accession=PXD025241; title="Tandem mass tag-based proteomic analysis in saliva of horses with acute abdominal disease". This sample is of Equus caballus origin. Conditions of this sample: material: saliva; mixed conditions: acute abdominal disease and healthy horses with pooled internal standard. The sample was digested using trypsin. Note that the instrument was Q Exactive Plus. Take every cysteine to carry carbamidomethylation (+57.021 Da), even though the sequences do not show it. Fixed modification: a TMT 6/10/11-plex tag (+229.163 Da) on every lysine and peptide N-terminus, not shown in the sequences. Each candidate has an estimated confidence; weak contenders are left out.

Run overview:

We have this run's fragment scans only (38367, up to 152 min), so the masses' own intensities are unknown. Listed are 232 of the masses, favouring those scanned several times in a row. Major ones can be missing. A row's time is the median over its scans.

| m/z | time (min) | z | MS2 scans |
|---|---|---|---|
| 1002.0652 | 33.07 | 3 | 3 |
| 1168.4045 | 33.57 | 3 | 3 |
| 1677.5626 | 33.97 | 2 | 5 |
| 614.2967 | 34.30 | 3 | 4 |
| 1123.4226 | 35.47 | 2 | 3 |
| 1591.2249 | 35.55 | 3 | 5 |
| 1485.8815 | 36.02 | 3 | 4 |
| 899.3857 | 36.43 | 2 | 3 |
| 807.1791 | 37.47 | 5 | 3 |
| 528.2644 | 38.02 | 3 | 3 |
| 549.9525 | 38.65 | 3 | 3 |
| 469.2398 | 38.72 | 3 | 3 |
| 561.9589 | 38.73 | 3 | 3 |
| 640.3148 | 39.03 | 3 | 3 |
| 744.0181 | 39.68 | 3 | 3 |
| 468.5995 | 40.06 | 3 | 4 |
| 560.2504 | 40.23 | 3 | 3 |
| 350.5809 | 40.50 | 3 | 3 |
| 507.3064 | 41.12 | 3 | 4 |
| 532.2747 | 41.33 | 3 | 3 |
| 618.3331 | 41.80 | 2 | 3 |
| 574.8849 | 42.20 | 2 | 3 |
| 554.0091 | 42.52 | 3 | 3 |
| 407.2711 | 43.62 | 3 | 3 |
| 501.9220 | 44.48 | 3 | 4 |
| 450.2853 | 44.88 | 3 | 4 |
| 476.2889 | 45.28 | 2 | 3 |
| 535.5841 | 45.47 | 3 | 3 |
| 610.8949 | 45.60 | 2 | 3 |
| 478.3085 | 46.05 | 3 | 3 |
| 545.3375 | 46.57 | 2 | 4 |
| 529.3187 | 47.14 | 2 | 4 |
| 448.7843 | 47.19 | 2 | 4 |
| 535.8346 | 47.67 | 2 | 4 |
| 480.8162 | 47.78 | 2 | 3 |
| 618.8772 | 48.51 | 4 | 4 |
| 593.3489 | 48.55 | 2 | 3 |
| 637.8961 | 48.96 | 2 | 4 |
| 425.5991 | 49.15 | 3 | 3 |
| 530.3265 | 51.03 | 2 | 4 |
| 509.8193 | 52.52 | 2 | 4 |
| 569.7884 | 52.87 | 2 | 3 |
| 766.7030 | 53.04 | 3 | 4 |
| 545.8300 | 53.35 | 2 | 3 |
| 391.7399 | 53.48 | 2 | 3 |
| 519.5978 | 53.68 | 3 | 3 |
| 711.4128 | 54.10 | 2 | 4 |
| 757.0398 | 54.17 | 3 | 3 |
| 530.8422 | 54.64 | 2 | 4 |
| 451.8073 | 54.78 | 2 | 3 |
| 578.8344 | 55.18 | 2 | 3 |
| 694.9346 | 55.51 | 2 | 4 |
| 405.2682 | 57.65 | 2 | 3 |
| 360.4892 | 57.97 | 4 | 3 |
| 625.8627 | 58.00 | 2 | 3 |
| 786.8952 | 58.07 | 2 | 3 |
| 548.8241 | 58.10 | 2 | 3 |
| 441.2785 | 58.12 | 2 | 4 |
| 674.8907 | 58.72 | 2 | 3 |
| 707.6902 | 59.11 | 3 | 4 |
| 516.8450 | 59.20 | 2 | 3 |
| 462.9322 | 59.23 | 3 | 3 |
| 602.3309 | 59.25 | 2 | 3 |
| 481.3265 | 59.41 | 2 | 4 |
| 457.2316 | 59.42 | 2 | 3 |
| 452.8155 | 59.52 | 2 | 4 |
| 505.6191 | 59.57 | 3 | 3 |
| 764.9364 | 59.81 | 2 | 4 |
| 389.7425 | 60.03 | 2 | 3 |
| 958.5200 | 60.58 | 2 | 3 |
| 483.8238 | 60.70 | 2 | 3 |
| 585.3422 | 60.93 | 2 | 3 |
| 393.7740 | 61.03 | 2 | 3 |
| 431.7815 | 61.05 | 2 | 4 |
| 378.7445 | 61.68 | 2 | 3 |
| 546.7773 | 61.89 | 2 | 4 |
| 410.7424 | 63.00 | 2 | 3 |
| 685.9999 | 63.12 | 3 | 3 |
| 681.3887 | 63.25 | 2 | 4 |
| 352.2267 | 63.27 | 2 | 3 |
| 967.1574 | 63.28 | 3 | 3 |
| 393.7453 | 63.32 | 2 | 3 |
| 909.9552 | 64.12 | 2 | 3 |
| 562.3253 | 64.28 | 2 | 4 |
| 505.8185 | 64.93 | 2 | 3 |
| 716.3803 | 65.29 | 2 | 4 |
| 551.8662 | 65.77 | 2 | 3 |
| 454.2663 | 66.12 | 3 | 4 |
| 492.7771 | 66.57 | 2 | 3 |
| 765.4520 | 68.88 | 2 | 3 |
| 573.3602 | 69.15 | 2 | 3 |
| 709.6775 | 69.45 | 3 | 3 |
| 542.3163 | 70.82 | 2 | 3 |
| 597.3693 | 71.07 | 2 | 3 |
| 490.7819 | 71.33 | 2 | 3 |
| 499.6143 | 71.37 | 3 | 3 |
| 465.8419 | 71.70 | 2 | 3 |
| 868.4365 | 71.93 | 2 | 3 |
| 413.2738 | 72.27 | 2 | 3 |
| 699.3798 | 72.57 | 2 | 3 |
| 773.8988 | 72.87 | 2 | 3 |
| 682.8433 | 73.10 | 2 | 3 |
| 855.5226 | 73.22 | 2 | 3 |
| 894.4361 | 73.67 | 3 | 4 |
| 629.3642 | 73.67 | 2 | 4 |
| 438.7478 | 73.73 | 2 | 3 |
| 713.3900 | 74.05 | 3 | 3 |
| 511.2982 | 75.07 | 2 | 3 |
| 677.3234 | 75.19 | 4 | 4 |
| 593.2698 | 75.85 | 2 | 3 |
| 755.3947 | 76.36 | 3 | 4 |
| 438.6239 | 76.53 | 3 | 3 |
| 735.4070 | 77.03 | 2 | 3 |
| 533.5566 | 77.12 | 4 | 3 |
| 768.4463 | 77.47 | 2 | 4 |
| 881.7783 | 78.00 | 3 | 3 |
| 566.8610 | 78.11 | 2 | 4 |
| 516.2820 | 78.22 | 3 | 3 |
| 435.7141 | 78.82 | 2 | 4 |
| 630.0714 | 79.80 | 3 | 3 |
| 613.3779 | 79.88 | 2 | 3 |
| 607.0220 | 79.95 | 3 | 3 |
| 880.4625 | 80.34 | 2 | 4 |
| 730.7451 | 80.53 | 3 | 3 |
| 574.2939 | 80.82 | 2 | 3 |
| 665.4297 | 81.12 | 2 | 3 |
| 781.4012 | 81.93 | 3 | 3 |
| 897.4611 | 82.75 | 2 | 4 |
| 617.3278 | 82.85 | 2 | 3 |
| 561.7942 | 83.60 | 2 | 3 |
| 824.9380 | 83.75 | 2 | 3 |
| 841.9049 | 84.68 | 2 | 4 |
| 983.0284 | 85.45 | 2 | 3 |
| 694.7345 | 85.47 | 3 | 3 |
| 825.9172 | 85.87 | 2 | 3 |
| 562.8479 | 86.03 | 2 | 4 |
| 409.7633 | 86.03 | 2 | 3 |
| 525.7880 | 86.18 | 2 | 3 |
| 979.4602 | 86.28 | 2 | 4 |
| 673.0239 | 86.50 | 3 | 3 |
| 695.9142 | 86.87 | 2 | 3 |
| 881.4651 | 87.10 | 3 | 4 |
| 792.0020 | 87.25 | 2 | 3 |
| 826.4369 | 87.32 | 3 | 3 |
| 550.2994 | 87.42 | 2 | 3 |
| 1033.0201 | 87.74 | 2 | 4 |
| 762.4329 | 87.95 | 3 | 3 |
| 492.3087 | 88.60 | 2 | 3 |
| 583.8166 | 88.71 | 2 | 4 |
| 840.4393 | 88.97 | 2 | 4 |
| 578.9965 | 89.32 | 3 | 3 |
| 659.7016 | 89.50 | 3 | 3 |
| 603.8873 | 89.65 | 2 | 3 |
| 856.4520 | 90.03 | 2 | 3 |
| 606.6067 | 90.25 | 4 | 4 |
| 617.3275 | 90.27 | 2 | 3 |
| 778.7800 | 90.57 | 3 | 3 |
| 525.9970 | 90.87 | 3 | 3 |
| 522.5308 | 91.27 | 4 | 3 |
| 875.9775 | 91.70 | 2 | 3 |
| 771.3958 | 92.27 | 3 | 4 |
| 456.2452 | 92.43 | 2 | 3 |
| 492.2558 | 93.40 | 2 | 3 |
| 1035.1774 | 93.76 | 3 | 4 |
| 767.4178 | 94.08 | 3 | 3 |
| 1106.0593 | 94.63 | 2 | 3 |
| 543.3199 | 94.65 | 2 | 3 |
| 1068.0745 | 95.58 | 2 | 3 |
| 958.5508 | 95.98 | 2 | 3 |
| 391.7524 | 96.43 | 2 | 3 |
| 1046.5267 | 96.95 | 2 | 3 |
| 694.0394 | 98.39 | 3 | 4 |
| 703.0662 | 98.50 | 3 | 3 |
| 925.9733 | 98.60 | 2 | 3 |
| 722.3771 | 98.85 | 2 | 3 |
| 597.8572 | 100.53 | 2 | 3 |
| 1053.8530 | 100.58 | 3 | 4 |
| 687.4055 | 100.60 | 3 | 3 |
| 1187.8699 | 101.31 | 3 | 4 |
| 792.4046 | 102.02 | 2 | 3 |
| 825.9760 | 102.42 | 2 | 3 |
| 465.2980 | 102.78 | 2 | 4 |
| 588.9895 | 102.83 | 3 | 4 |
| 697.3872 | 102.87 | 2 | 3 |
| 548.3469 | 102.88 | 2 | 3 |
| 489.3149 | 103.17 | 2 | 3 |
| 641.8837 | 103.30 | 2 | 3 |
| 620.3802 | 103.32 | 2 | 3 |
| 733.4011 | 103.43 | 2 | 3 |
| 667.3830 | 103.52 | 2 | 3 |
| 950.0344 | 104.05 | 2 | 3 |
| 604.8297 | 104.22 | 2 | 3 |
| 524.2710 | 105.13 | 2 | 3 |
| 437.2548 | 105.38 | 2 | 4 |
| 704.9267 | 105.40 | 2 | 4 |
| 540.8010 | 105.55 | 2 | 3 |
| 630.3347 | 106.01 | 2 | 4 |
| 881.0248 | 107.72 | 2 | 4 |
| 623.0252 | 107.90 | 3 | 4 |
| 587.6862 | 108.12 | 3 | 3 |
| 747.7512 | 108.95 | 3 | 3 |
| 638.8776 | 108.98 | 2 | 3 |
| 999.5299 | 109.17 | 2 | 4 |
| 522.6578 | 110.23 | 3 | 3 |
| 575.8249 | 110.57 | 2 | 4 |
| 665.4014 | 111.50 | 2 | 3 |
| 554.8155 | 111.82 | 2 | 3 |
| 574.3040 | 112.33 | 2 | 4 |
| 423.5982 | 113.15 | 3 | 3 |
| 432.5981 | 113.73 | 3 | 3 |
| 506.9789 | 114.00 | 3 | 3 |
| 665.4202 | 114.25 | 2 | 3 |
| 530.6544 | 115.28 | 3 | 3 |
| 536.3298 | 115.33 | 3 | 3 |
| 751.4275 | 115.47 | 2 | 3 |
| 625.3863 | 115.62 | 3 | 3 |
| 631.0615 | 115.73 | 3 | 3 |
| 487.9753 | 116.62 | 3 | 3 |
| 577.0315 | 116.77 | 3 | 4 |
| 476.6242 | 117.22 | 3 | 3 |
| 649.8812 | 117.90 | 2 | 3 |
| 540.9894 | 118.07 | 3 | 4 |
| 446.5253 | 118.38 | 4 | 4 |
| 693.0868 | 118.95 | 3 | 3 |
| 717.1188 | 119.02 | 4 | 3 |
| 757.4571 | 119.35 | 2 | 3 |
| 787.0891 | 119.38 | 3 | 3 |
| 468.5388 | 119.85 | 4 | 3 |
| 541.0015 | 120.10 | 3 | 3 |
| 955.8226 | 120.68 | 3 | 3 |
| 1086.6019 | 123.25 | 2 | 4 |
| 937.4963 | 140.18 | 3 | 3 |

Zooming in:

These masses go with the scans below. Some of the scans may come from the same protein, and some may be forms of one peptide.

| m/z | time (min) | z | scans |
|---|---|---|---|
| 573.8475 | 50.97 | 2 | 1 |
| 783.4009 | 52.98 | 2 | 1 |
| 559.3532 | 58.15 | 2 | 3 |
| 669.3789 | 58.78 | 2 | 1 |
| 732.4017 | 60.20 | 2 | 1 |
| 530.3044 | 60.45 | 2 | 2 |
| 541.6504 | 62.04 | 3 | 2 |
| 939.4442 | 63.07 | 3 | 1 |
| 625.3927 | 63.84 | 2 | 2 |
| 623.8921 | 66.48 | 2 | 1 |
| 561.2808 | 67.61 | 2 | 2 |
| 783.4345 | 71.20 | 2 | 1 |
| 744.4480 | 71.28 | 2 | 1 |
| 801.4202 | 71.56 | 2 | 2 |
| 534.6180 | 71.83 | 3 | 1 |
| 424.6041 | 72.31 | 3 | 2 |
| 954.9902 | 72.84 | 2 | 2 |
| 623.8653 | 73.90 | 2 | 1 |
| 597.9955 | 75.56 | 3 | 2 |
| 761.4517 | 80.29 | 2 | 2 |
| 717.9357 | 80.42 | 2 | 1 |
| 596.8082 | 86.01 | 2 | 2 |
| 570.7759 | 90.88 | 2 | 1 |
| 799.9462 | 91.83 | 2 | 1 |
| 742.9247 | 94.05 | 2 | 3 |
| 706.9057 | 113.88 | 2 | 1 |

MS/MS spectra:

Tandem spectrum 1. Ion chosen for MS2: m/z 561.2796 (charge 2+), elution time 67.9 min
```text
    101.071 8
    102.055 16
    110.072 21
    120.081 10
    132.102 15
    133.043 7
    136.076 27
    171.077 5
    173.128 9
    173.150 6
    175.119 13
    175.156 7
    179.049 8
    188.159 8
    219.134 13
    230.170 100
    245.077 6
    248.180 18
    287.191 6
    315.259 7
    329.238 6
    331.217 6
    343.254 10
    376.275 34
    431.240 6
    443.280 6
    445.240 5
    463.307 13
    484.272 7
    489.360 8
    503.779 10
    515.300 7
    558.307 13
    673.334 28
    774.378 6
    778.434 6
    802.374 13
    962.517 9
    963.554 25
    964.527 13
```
Annotation: 102.055 imm E; 132.102 y1; 219.134 y2; 230.170 whole tag; 287.191 b1; 443.280 b3; 558.307 b4; 673.334 b5; 774.378 a6; 802.374 b6
Likeliest peptide: GGVDDETSL
Reliability: confident, 99%
From: Alpha-2-macroglobulin like 1 (A2ML1, F6YA47)

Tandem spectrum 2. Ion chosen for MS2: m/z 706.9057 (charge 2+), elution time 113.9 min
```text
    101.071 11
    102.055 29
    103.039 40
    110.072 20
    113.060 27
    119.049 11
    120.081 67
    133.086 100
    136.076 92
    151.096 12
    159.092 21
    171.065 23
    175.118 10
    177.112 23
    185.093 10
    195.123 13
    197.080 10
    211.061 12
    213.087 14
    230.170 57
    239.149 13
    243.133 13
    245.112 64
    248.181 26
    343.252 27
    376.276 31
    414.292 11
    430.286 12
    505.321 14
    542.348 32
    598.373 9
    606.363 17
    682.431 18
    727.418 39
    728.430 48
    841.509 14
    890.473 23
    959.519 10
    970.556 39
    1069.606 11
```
Annotation: 101.071 imm Q; 102.055 imm E; 159.092 imm W; 230.170 whole tag; 245.112 y2; 343.252 b1; 414.292 b2; 542.348 b3; 728.430 b4; 841.509 b5; 970.556 b6; 1069.606 b7
Likeliest peptide: IAQWLEVVPE
Reliability: confident, 99%
From: Alpha-2-macroglobulin like 1 (A2ML1, F6YA47)

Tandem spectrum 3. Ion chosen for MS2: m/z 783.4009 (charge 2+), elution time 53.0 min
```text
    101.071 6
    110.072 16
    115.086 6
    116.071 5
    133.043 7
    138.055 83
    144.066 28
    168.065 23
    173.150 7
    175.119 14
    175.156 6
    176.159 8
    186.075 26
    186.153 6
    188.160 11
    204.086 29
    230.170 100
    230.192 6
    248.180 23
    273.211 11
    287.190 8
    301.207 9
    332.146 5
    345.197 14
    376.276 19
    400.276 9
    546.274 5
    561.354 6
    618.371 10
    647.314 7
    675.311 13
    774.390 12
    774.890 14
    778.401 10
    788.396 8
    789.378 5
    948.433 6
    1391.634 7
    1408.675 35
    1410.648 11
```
Annotation: 101.071 imm Q; 133.043 imm C(cam); 230.170 whole tag; 345.197 b1; 376.276 y1; 546.274 b3; 561.354 y3; 618.371 y4; 647.314 a4; 675.311 b4; 774.390 precursor-H2O^2; 774.890 precursor-NH3^2; 778.401 y5; 788.396 b5; 948.433 b6
Likeliest peptide: DSNELCGGQK
Reliability: confident, 99%
From: Alpha-2-macroglobulin like 1 (A2ML1, F6YA47)

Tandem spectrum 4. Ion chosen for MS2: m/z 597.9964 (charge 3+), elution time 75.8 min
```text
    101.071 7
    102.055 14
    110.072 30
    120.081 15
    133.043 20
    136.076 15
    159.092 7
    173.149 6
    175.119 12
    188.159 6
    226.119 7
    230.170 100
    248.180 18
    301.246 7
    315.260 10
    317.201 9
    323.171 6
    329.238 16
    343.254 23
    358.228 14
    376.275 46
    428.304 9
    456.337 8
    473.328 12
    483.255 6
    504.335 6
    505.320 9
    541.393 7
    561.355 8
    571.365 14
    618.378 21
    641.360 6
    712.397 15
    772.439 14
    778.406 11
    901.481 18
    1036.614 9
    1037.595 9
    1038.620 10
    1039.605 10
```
Against scan 3, this peptide measures about 226.18 Da heavier. The peaks in common include that scan's y1, y3, y4 and y5. Moved by the same mass: scan 3's b1 to 571.365 (b3 here), b3 to 772.439 (b5 here), b4 to 901.481 (b6 here).
Annotation: 101.071 imm Q; 102.055 imm E; 133.043 imm C(cam); 230.170 whole tag; 315.260 a1; 343.254 b1; 376.275 y1; 456.337 b2; 504.335 y2; 561.355 y3; 571.365 b3; 618.378 y4; 772.439 b5; 778.406 y5; 901.481 b6
Likeliest peptide: ILDSNELCGGQK
Reliability: confident, 99%
From: Alpha-2-macroglobulin like 1 (A2ML1, F6YA47)

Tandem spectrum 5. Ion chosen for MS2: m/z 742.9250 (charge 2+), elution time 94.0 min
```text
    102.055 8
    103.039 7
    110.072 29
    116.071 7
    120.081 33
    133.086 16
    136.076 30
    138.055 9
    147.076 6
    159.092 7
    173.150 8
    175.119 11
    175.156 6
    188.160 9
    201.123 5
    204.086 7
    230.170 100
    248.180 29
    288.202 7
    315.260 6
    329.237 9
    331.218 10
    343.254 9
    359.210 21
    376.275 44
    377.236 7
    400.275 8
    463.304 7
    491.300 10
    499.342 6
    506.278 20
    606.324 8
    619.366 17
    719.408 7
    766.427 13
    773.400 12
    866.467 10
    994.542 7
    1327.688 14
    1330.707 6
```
Annotation: 102.055 imm E; 120.081 imm F; 230.170 whole tag; 331.218 a1; 359.210 b1; 376.275 y1; 491.300 y2; 506.278 b2; 606.324 y3; 619.366 b3; 719.408 y4; 766.427 b4; 866.467 y5; 994.542 b6
Likeliest peptide: EFIFIDDK
Reliability: confident, 99%
From: Alpha-2-macroglobulin like 1 (A2ML1, F6YA47)

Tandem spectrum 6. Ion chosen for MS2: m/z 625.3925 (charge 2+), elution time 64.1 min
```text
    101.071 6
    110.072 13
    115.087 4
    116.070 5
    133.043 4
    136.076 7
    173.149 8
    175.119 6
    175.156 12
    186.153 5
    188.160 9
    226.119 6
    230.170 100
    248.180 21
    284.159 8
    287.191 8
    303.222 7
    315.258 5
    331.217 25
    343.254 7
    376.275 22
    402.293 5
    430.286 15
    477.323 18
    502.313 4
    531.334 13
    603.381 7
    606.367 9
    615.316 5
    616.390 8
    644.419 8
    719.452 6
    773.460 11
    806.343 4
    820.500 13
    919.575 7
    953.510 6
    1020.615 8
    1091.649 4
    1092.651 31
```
Annotation: 230.170 whole tag; 303.222 a1; 331.217 b1; 376.275 y1; 402.293 a2; 430.286 b2; 477.323 y2; 531.334 b3; 606.367 y3; 616.390 precursor-H2O^2; 644.419 b4; 719.452 y4; 773.460 b5; 820.500 y5; 919.575 y6
Likeliest peptide: TVTLETK
Reliability: confident, 99%
From: Alpha-2-macroglobulin like 1 (A2ML1, F6YA47)

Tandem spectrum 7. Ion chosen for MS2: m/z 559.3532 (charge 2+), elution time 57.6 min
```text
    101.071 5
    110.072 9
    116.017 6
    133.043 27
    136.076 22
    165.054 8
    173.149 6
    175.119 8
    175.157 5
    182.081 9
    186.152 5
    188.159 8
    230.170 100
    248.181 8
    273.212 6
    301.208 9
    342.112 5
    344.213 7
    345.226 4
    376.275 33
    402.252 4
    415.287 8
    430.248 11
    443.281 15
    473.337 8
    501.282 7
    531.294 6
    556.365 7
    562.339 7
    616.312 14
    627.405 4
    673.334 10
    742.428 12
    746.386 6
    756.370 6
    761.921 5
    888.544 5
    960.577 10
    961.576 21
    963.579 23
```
Annotation: 230.170 whole tag; 344.213 b2; 376.275 y1; 415.287 a3; 443.281 b3; 556.365 b4; 562.339 y3; 627.405 b5; 742.428 b6
Likeliest peptide: GGVIADK
Reliability: fairly confident, 95%
From: Alpha-2-macroglobulin like 1 (A2ML1, F6YA47)

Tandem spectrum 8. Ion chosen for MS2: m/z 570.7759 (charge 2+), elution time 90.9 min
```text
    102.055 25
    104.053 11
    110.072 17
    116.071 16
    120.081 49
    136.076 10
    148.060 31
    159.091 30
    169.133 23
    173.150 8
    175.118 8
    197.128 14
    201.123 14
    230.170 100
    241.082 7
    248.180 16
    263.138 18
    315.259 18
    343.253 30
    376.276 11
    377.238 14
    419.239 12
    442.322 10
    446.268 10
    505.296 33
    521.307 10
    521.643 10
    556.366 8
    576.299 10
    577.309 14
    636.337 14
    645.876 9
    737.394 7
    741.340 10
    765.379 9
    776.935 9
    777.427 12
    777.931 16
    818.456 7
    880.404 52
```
Annotation: 102.055 imm E; 104.053 imm M; 120.081 imm F; 148.060 y1; 230.170 whole tag; 377.238 b1; 505.296 b2; 636.337 b3; 765.379 b4; 880.404 b5
Likeliest peptide: FQMEDLE
Reliability: confident, 99%
From: Alpha-2-macroglobulin like 1 (A2ML1, F6YA47)

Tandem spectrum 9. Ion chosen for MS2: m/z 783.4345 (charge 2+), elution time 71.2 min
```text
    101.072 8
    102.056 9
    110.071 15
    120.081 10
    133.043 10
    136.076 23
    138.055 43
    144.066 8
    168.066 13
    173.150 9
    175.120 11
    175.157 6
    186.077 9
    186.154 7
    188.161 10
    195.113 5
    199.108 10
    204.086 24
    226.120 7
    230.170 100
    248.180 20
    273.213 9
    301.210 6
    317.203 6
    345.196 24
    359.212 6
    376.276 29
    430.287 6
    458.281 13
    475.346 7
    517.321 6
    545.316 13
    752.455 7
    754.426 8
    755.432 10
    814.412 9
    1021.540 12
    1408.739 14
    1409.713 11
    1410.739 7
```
Annotation: 136.076 imm Y; 230.170 whole tag; 317.203 a1; 345.196 b1; 376.276 y1; 430.287 a2; 458.281 b2; 475.346 y2; 517.321 a3; 545.316 b3; 752.455 y4; 814.412 b6; 1021.540 y7
Likeliest peptide: DLSPGDYNVK
Reliability: confident, 99%
From: Alpha-2-macroglobulin like 1 (A2ML1, F6YA47)

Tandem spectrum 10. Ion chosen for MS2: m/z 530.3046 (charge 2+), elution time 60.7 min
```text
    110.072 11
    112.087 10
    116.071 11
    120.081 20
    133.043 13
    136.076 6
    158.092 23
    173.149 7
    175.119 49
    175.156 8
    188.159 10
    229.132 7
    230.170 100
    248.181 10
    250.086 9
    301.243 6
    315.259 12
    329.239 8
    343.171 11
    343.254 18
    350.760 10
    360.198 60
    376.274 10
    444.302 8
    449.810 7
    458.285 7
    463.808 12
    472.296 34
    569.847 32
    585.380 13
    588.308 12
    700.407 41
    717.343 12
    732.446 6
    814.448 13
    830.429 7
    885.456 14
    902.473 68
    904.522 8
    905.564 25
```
Annotation: 112.087 imm R-NH3; 158.092 y1-NH3; 175.119 y1; 229.132 y2-NH3; 230.170 whole tag; 315.259 a1; 343.171 y3-NH3; 343.254 b1; 360.198 y3; 444.302 a2; 472.296 b2; 585.380 b3; 588.308 y5; 700.407 b4; 814.448 b5
Likeliest peptide: LEIDNAR
Reliability: confident, 99%

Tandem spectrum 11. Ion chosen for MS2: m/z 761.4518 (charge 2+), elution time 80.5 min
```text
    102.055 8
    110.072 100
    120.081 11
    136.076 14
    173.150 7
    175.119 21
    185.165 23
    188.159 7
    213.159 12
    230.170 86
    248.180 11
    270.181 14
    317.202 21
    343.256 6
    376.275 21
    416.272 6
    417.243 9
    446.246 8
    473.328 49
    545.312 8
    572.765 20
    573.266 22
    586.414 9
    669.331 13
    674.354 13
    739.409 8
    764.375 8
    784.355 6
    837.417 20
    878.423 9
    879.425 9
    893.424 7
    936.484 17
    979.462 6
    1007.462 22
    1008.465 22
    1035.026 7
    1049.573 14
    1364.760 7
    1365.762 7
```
Annotation: 102.055 imm E; 136.076 imm Y; 230.170 whole tag; 317.202 b1; 376.275 y1; 416.272 b2; 473.328 y2; 545.312 b3; 586.414 y3; 674.354 b4; 837.417 b5; 936.484 b6; 1049.573 b7
Likeliest peptide: SVEEYVLPK
Reliability: confident, 99%
From: Alpha-2-macroglobulin like 1 (A2ML1, F6YA47)

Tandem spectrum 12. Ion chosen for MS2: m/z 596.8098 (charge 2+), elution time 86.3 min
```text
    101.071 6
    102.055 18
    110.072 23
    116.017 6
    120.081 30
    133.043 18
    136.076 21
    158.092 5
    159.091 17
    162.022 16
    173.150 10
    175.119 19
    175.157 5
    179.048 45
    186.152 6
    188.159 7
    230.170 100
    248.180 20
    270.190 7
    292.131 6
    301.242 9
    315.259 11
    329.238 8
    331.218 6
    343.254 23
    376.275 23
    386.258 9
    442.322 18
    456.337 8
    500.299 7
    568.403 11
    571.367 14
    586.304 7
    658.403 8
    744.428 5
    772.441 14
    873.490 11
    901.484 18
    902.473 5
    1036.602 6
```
Compared with scan 4, this peptide measures about 599.36 Da lighter. The peaks in common include scan 4's b1, b2, b3, b5 and b6. Moved by the same mass: scan 4's y5 to 179.048 (y1 here).
Annotation: 102.055 imm E; 133.043 imm C(cam); 179.048 y1; 230.170 whole tag; 292.131 y2; 315.259 a1; 343.254 b1; 456.337 b2; 571.367 b3; 658.403 b4; 772.441 b5; 873.490 a6; 901.484 b6
Likeliest peptide: ILDSNELC
Reliability: confident, 99%
From: Alpha-2-macroglobulin like 1 (A2ML1, F6YA47)

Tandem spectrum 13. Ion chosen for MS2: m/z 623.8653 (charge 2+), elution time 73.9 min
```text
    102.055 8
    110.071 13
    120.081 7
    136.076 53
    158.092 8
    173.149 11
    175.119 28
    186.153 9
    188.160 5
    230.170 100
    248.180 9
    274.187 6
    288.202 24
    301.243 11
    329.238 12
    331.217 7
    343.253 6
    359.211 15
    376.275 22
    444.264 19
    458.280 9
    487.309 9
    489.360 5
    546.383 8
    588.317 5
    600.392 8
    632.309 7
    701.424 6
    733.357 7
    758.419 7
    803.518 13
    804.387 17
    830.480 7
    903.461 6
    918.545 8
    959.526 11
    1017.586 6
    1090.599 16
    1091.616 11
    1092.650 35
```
Annotation: 102.055 imm E; 158.092 y1-NH3; 175.119 y1; 230.170 whole tag; 288.202 y2; 487.309 b3; 600.392 b4; 830.480 b6; 959.526 b7
Likeliest peptide: SGLLTEEIR
Reliability: confident, 99%
From: Alpha-2-macroglobulin like 1 (A2ML1, F6YA47)

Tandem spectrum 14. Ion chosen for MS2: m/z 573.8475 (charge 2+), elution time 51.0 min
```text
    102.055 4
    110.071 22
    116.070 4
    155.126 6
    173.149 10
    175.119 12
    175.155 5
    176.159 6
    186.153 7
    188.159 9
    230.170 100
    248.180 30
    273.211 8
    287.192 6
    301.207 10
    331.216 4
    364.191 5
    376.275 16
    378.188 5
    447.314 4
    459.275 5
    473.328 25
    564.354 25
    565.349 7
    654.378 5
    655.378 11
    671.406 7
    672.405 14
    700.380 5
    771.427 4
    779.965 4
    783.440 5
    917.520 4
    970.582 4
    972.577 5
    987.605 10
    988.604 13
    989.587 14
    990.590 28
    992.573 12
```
Annotation: 102.055 imm E; 230.170 whole tag; 287.192 b1; 376.275 y1; 447.314 y2; 672.405 y4-NH3; 700.380 b5; 771.427 b6
Likeliest peptide: GGNLEAK
Reliability: tentative, 40%
Close rivals: anything else - tentative, 60%
From: Lipocalin 1 (LCN1, A0A3Q2H6B9), if the peptide is right

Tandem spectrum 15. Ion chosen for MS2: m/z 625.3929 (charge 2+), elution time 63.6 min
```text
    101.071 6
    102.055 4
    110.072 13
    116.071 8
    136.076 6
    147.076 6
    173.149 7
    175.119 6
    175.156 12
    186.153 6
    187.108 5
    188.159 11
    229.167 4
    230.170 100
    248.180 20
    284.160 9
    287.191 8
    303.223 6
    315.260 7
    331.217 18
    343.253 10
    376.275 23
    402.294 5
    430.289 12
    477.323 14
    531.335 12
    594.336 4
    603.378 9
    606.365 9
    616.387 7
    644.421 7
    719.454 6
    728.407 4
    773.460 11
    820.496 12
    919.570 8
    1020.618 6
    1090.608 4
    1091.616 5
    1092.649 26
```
Same precursor as scan 6. Shared peaks include scan 6's b4, b5, y1, y2, y3, y4, y5 and y6.
Annotation: 102.055 imm E; 230.170 whole tag; 303.223 a1; 331.217 b1; 376.275 y1; 402.294 a2; 430.289 b2; 477.323 y2; 531.335 b3; 606.365 y3; 616.387 precursor-H2O^2; 644.421 b4; 719.454 y4; 773.460 b5; 820.496 y5; 919.570 y6
Likeliest peptide: TVTLETK
Reliability: confident, 99%
From: Alpha-2-macroglobulin like 1 (A2ML1, F6YA47)

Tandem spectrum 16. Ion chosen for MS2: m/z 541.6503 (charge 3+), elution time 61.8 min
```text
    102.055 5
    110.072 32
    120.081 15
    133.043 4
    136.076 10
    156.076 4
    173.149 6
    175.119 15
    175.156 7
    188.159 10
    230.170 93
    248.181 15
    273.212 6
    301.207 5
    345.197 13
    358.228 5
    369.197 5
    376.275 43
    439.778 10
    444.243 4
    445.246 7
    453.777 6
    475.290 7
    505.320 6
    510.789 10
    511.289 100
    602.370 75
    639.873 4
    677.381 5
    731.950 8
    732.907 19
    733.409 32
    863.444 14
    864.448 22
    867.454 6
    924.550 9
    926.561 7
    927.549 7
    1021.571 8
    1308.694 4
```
Annotation: 102.055 imm E; 120.081 imm F; 230.170 whole tag; 345.197 b1; 376.275 y1; 453.777 b4^2; 505.320 y2; 511.289 b5^2; 602.370 y3; 639.873 y7^2; 677.381 internal KGFD; 1021.571 b5
Likeliest peptide: DKGFDPEK
Reliability: confident, 98%
From: Lipocalin 1 (LCN1, A0A3Q2H6B9)

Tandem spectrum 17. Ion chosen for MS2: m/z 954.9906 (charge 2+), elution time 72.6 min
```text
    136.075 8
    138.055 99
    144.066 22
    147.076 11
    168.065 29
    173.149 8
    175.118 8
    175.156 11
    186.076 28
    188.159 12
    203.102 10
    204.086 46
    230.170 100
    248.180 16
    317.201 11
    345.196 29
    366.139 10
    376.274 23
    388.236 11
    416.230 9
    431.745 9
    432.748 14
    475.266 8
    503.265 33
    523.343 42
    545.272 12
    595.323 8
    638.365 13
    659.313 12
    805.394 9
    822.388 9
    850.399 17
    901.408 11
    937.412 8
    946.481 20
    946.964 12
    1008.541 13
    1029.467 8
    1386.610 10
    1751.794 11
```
Annotation: 230.170 whole tag; 317.201 a1; 345.196 b1; 376.274 y1; 388.236 a2; 416.230 b2; 523.343 y2; 545.272 b3; 638.365 y3; 659.313 b4; 901.408 b6; 946.481 precursor-NH3^2; 1008.541 y7; 1029.467 b8; 1386.610 b11
Likeliest peptide: DAENNQGALEDFK
Reliability: confident, 99%
From: Lipocalin 1 (LCN1, A0A3Q2H6B9)

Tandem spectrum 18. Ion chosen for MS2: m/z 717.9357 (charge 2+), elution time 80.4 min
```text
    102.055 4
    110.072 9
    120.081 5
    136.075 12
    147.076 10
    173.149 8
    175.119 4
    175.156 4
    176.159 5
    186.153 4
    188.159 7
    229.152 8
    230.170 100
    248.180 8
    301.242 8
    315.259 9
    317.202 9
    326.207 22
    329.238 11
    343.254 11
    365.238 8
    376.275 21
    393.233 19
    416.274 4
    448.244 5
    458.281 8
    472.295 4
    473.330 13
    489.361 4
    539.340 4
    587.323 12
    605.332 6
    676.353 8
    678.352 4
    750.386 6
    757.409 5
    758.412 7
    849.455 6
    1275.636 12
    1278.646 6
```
Against scan 11, this peptide measures about 87.03 Da lighter. Shared peaks include scan 11's y1 and y2. Shifted by that mass: that scan's b2 to 329.238 (b1 here), b3 to 458.281 (b2 here), b4 to 587.323 (b3 here), b5 to 750.386 (b4 here), b6 to 849.455 (b5 here).
Annotation: 102.055 imm E; 136.075 imm Y; 230.170 whole tag; 301.242 a1; 329.238 b1; 376.275 y1; 458.281 b2; 473.330 y2; 587.323 b3; 750.386 b4; 849.455 b5
Likeliest peptide: VEEYVLPK
Reliability: confident, 99%
From: Alpha-2-macroglobulin like 1 (A2ML1, F6YA47)

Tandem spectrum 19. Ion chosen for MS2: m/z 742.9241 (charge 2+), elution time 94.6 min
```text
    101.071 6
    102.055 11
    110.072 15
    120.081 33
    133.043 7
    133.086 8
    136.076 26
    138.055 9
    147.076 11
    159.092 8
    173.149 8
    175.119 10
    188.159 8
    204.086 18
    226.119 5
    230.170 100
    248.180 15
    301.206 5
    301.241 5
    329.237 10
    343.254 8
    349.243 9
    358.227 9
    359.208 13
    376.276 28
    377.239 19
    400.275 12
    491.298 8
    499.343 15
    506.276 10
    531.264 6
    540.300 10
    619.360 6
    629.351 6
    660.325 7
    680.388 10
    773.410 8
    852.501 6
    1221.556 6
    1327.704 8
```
The same precursor as scan 5. Shared peaks include that scan's b1, b2, b3, y1 and y2.
Annotation: 102.055 imm E; 120.081 imm F; 230.170 whole tag; 359.208 b1; 376.276 y1; 491.298 y2; 506.276 b2; 619.360 b3
Likeliest peptide: EFIFIDDK
Reliability: confident, 98%
From: Alpha-2-macroglobulin like 1 (A2ML1, F6YA47)

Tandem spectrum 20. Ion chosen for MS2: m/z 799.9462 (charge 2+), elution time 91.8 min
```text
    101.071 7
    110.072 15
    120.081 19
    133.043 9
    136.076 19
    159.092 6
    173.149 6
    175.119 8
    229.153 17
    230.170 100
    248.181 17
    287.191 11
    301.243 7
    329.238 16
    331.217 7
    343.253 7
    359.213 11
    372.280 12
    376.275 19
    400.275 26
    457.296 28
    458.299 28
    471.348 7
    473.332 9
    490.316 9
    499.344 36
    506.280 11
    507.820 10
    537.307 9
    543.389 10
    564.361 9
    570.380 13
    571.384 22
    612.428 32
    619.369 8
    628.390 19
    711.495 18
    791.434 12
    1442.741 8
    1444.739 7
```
Annotation: 120.081 imm F; 230.170 whole tag; 331.217 a1; 359.213 b1; 490.316 y2; 506.280 b2; 619.369 b3; 791.434 precursor-NH3^2
Likeliest peptide: EFIFIDDKN
Reliability: doubtful, 30%
Close rivals: anything else - leaning, 70%
From: Alpha-2-macroglobulin like 1 (A2ML1, F6YA47), if the peptide is right

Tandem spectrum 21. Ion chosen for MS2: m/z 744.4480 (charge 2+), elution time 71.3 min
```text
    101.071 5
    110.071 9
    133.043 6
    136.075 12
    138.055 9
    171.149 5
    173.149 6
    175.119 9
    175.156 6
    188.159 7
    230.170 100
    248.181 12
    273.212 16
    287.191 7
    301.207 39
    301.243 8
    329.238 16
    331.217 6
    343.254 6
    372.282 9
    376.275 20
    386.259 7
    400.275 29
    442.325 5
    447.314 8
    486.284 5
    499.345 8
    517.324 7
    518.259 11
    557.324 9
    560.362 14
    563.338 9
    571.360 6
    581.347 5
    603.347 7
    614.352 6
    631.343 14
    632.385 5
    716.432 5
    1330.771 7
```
Annotation: 230.170 whole tag; 301.243 a1; 329.238 b1; 376.275 y1; 442.325 b2; 447.314 y2; 571.360 b3
Likeliest peptide: VLEGGNLEAK
Reliability: leaning, 70%
Close rivals: anything else - doubtful, 30%
From: Lipocalin 1 (LCN1, A0A3Q2H6B9), if the peptide is right

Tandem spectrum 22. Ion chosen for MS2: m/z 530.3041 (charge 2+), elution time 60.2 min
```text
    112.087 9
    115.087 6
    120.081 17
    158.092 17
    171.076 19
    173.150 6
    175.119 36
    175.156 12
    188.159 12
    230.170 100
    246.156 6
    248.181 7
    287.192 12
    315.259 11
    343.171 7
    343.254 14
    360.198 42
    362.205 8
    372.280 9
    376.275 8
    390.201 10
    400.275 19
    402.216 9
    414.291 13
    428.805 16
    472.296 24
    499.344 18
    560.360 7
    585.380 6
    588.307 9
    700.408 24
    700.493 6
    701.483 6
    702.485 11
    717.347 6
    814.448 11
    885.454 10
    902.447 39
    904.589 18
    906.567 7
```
Same precursor as scan 10. The peaks in common include that scan's b1, b2, b3, b4, b5, y1, y3 and y5.
Annotation: 112.087 imm R-NH3; 158.092 y1-NH3; 175.119 y1; 230.170 whole tag; 246.156 y2; 315.259 a1; 343.171 y3-NH3; 343.254 b1; 360.198 y3; 472.296 b2; 585.380 b3; 588.307 y5; 700.408 b4; 717.347 y6; 814.448 b5
Likeliest peptide: LEIDNAR
Reliability: confident, 99%

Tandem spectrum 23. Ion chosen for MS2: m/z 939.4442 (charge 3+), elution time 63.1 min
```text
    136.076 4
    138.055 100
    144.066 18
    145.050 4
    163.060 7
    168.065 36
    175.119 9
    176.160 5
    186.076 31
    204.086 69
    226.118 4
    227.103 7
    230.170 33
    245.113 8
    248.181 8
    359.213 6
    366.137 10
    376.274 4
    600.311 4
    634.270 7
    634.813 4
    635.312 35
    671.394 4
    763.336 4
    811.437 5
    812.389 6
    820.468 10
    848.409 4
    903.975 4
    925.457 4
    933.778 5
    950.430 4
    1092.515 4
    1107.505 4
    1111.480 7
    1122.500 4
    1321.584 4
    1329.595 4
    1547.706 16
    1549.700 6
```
Annotation: 136.076 imm Y; 175.119 y1; 230.170 whole tag; 359.213 b1; 634.270 b3; 635.312 b6^2; 812.389 b9^2; 933.778 precursor-NH3^3; 950.430 y9; 1547.706 y15
Likeliest peptide: ECDYKDPEQAATGECTATVGR
Reliability: fairly confident, 90%
From: Thiol proteinase inhibitor (KNG1, A0A5F5PUE2)

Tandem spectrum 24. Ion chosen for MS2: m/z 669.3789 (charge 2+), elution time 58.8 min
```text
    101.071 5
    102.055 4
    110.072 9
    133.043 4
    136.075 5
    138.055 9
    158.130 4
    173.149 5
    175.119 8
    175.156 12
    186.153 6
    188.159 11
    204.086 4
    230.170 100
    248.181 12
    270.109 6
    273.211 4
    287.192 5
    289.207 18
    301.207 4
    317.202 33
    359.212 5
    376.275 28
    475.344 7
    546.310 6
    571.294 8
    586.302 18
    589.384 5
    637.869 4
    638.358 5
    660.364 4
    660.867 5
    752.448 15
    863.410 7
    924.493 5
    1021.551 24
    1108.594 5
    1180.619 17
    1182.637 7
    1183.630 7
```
Against scan 9, the neutral mass is about 228.11 Da lighter. The peaks in common include that scan's y1, y2, y4 and y7. Moved by the same mass: scan 9's b3 to 317.202 (b1 here), b6 to 586.302 (b4 here).
Annotation: 136.075 imm Y; 230.170 whole tag; 270.109 internal PGD; 289.207 a1; 317.202 b1; 376.275 y1; 475.344 y2; 586.302 b4; 589.384 y3; 660.867 precursor-NH3^2; 752.448 y4; 863.410 b6; 924.493 y6; 1021.551 y7
Likeliest peptide: SPGDYNVK
Reliability: confident, 99%
From: Alpha-2-macroglobulin like 1 (A2ML1, F6YA47)

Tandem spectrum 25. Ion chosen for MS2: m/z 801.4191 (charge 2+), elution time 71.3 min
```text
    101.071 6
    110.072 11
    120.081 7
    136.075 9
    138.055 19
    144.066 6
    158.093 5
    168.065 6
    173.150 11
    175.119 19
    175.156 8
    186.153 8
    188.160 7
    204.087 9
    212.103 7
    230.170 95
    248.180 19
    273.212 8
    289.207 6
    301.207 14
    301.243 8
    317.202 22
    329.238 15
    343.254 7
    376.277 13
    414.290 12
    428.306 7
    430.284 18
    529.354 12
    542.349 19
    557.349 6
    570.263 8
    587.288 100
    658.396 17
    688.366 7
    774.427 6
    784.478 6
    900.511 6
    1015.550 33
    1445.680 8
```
Annotation: 158.093 y1-NH3; 175.119 y1; 212.103 internal PN; 230.170 whole tag; 289.207 a1; 317.202 b1; 430.284 b2; 529.354 b3; 570.263 y5-NH3; 587.288 y5; 658.396 b4; 1015.550 b7
Likeliest peptide: SIVELEDPNSNR
Reliability: confident, 99%
From: Alpha-2-macroglobulin like 1 (A2ML1, F6YA47)

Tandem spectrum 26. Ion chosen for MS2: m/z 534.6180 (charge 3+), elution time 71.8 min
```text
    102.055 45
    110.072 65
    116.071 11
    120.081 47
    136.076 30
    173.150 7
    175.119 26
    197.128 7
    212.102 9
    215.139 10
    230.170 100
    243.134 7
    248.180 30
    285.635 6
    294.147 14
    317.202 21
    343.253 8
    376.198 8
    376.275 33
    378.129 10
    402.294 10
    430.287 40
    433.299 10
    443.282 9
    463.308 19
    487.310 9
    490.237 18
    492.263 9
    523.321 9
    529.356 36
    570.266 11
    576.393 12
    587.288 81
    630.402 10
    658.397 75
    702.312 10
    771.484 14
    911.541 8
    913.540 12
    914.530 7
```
Same neutral mass as scan 25, at another charge. The peaks in common include that scan's b1, b2, b3, b4, y1 and y5.
Annotation: 102.055 imm E; 175.119 y1; 212.102 internal PN; 215.139 internal EL-CO; 230.170 whole tag; 243.134 internal EL; 285.635 y5-NH3^2; 294.147 y5^2; 317.202 b1; 376.198 y3; 402.294 a2; 430.287 b2; 490.237 y4; 529.356 b3; 570.266 y5-NH3; 587.288 y5; 630.402 a4; 658.397 b4; 702.312 y6; 771.484 b5
Likeliest peptide: SIVELEDPNSNR
Reliability: confident, 99%
From: Alpha-2-macroglobulin like 1 (A2ML1, F6YA47)

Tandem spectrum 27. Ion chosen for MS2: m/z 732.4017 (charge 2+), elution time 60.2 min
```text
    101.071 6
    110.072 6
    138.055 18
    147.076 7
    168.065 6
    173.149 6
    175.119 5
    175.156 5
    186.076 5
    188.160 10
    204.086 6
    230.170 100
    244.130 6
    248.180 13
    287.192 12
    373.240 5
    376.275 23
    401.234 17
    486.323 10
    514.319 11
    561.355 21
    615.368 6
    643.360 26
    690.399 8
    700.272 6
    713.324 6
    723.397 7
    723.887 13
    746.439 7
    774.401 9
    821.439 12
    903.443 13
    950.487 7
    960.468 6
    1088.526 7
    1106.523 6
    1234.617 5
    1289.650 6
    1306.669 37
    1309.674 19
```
Annotation: 101.071 imm Q; 230.170 whole tag; 287.192 b1; 373.240 a2; 376.275 y1; 401.234 b2; 486.323 a3; 514.319 b3; 561.355 y3; 615.368 a4; 643.360 b4; 690.399 y4; 723.397 precursor-H2O^2; 723.887 precursor-NH3^2; 774.401 b5; 821.439 y5; 903.443 b6; 950.487 y6; 960.468 b7; 1088.526 b8
Likeliest peptide: GNLEMEGQK
Reliability: confident, 99%
From: Alpha-2-macroglobulin like 1 (A2ML1, F6YA47)

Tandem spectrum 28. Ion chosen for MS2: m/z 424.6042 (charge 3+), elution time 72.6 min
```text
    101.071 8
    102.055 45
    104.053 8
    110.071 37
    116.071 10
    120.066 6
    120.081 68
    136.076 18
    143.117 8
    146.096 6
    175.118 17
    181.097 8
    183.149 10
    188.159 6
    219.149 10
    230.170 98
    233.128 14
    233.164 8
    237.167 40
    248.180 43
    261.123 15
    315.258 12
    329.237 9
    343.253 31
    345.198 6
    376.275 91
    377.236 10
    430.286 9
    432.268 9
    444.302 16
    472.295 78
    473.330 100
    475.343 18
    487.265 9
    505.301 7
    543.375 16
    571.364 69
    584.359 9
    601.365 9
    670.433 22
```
Annotation: 102.055 imm E; 230.170 whole tag; 237.167 y2^2; 315.258 a1; 343.253 b1; 376.275 y1; 444.302 a2; 472.295 b2; 473.330 y2; 571.364 b3; 584.359 y3-H2O; 670.433 b4
Likeliest peptide: LEVVEPK
Reliability: confident, 99%
From: Alpha-2-macroglobulin like 1 (A2ML1, F6YA47)

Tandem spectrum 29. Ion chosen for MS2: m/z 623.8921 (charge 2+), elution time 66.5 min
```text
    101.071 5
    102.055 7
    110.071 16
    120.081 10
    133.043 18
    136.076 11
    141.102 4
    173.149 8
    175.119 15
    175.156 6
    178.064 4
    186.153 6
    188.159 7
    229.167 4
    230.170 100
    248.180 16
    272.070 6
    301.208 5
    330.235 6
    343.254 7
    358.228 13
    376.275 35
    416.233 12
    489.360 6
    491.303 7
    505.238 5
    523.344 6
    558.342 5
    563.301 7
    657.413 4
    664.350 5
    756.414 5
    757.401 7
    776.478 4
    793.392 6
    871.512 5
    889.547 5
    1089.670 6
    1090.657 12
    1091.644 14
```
Annotation: 101.071 imm Q; 230.170 whole tag; 330.235 a1; 358.228 b1; 376.275 y1; 491.303 y2; 558.342 b3; 657.413 b4; 776.478 y5; 871.512 b6; 889.547 y6
Likeliest peptide: QLSVVDK
Reliability: confident, 99%
From: Alpha-2-macroglobulin like 1 (A2ML1, F6YA47)

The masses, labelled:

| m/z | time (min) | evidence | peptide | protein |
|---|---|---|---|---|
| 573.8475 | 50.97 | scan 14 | GGNLEAK (only a guess) | LCN1, if the peptide is right |
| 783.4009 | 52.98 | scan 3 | DSNELCGGQK | A2ML1 |
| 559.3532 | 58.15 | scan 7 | GGVIADK | A2ML1 |
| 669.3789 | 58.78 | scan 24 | SPGDYNVK | A2ML1 |
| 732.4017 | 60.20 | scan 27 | GNLEMEGQK | A2ML1 |
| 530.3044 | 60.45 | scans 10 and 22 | LEIDNAR | - |
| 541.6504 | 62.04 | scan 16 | DKGFDPEK | LCN1 |
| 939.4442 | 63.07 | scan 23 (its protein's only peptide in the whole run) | ECDYKDPEQAATGECTATVGR | KNG1 (rests on one peptide) |
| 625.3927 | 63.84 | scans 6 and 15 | TVTLETK | A2ML1 |
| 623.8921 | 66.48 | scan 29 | QLSVVDK | A2ML1 |
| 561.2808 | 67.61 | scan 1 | GGVDDETSL | A2ML1 |
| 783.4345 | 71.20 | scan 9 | DLSPGDYNVK | A2ML1 |
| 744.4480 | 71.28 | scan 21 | VLEGGNLEAK (uncertain) | LCN1, if the peptide is right |
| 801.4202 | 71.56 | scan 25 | SIVELEDPNSNR | A2ML1 |
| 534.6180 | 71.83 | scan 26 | SIVELEDPNSNR | A2ML1 |
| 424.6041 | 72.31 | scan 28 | LEVVEPK | A2ML1 |
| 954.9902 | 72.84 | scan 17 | DAENNQGALEDFK | LCN1 |
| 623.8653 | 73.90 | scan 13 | SGLLTEEIR | A2ML1 |
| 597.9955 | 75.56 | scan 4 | ILDSNELCGGQK | A2ML1 |
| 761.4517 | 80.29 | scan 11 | SVEEYVLPK | A2ML1 |
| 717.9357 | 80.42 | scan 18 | VEEYVLPK | A2ML1 |
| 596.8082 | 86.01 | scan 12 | ILDSNELC | A2ML1 |
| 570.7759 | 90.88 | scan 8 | FQMEDLE | A2ML1 |
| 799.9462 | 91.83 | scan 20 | EFIFIDDKN (only a guess) | A2ML1, if the peptide is right |
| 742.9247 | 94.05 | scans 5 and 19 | EFIFIDDK | A2ML1 |
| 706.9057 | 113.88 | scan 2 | IAQWLEVVPE | A2ML1 |

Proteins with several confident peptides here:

- Scans 1, 2, 3, 4, 5, 6, 7, 8, 9, 11, 12, 13, 15, 18, 19, 24, 25, 26, 27, 28 and 29: 18 peptides of Alpha-2-macroglobulin like 1 (A2ML1, F6YA47). These scans cover residues 43-52, 54-60, 157-178, 211-219, 222-235, 420-426, 498-506, 544-550, 877-888, 994-1002, 1053-1060 and 1092-1100 of its 1459 residues. Scan 20 may belong here too.
- Scans 16 and 17: 2 peptides of Lipocalin 1 (LCN1, A0A3Q2H6B9). These scans cover residues 137-149 and 154-161 of its 176 residues. Scans 14 and 21 may belong here too.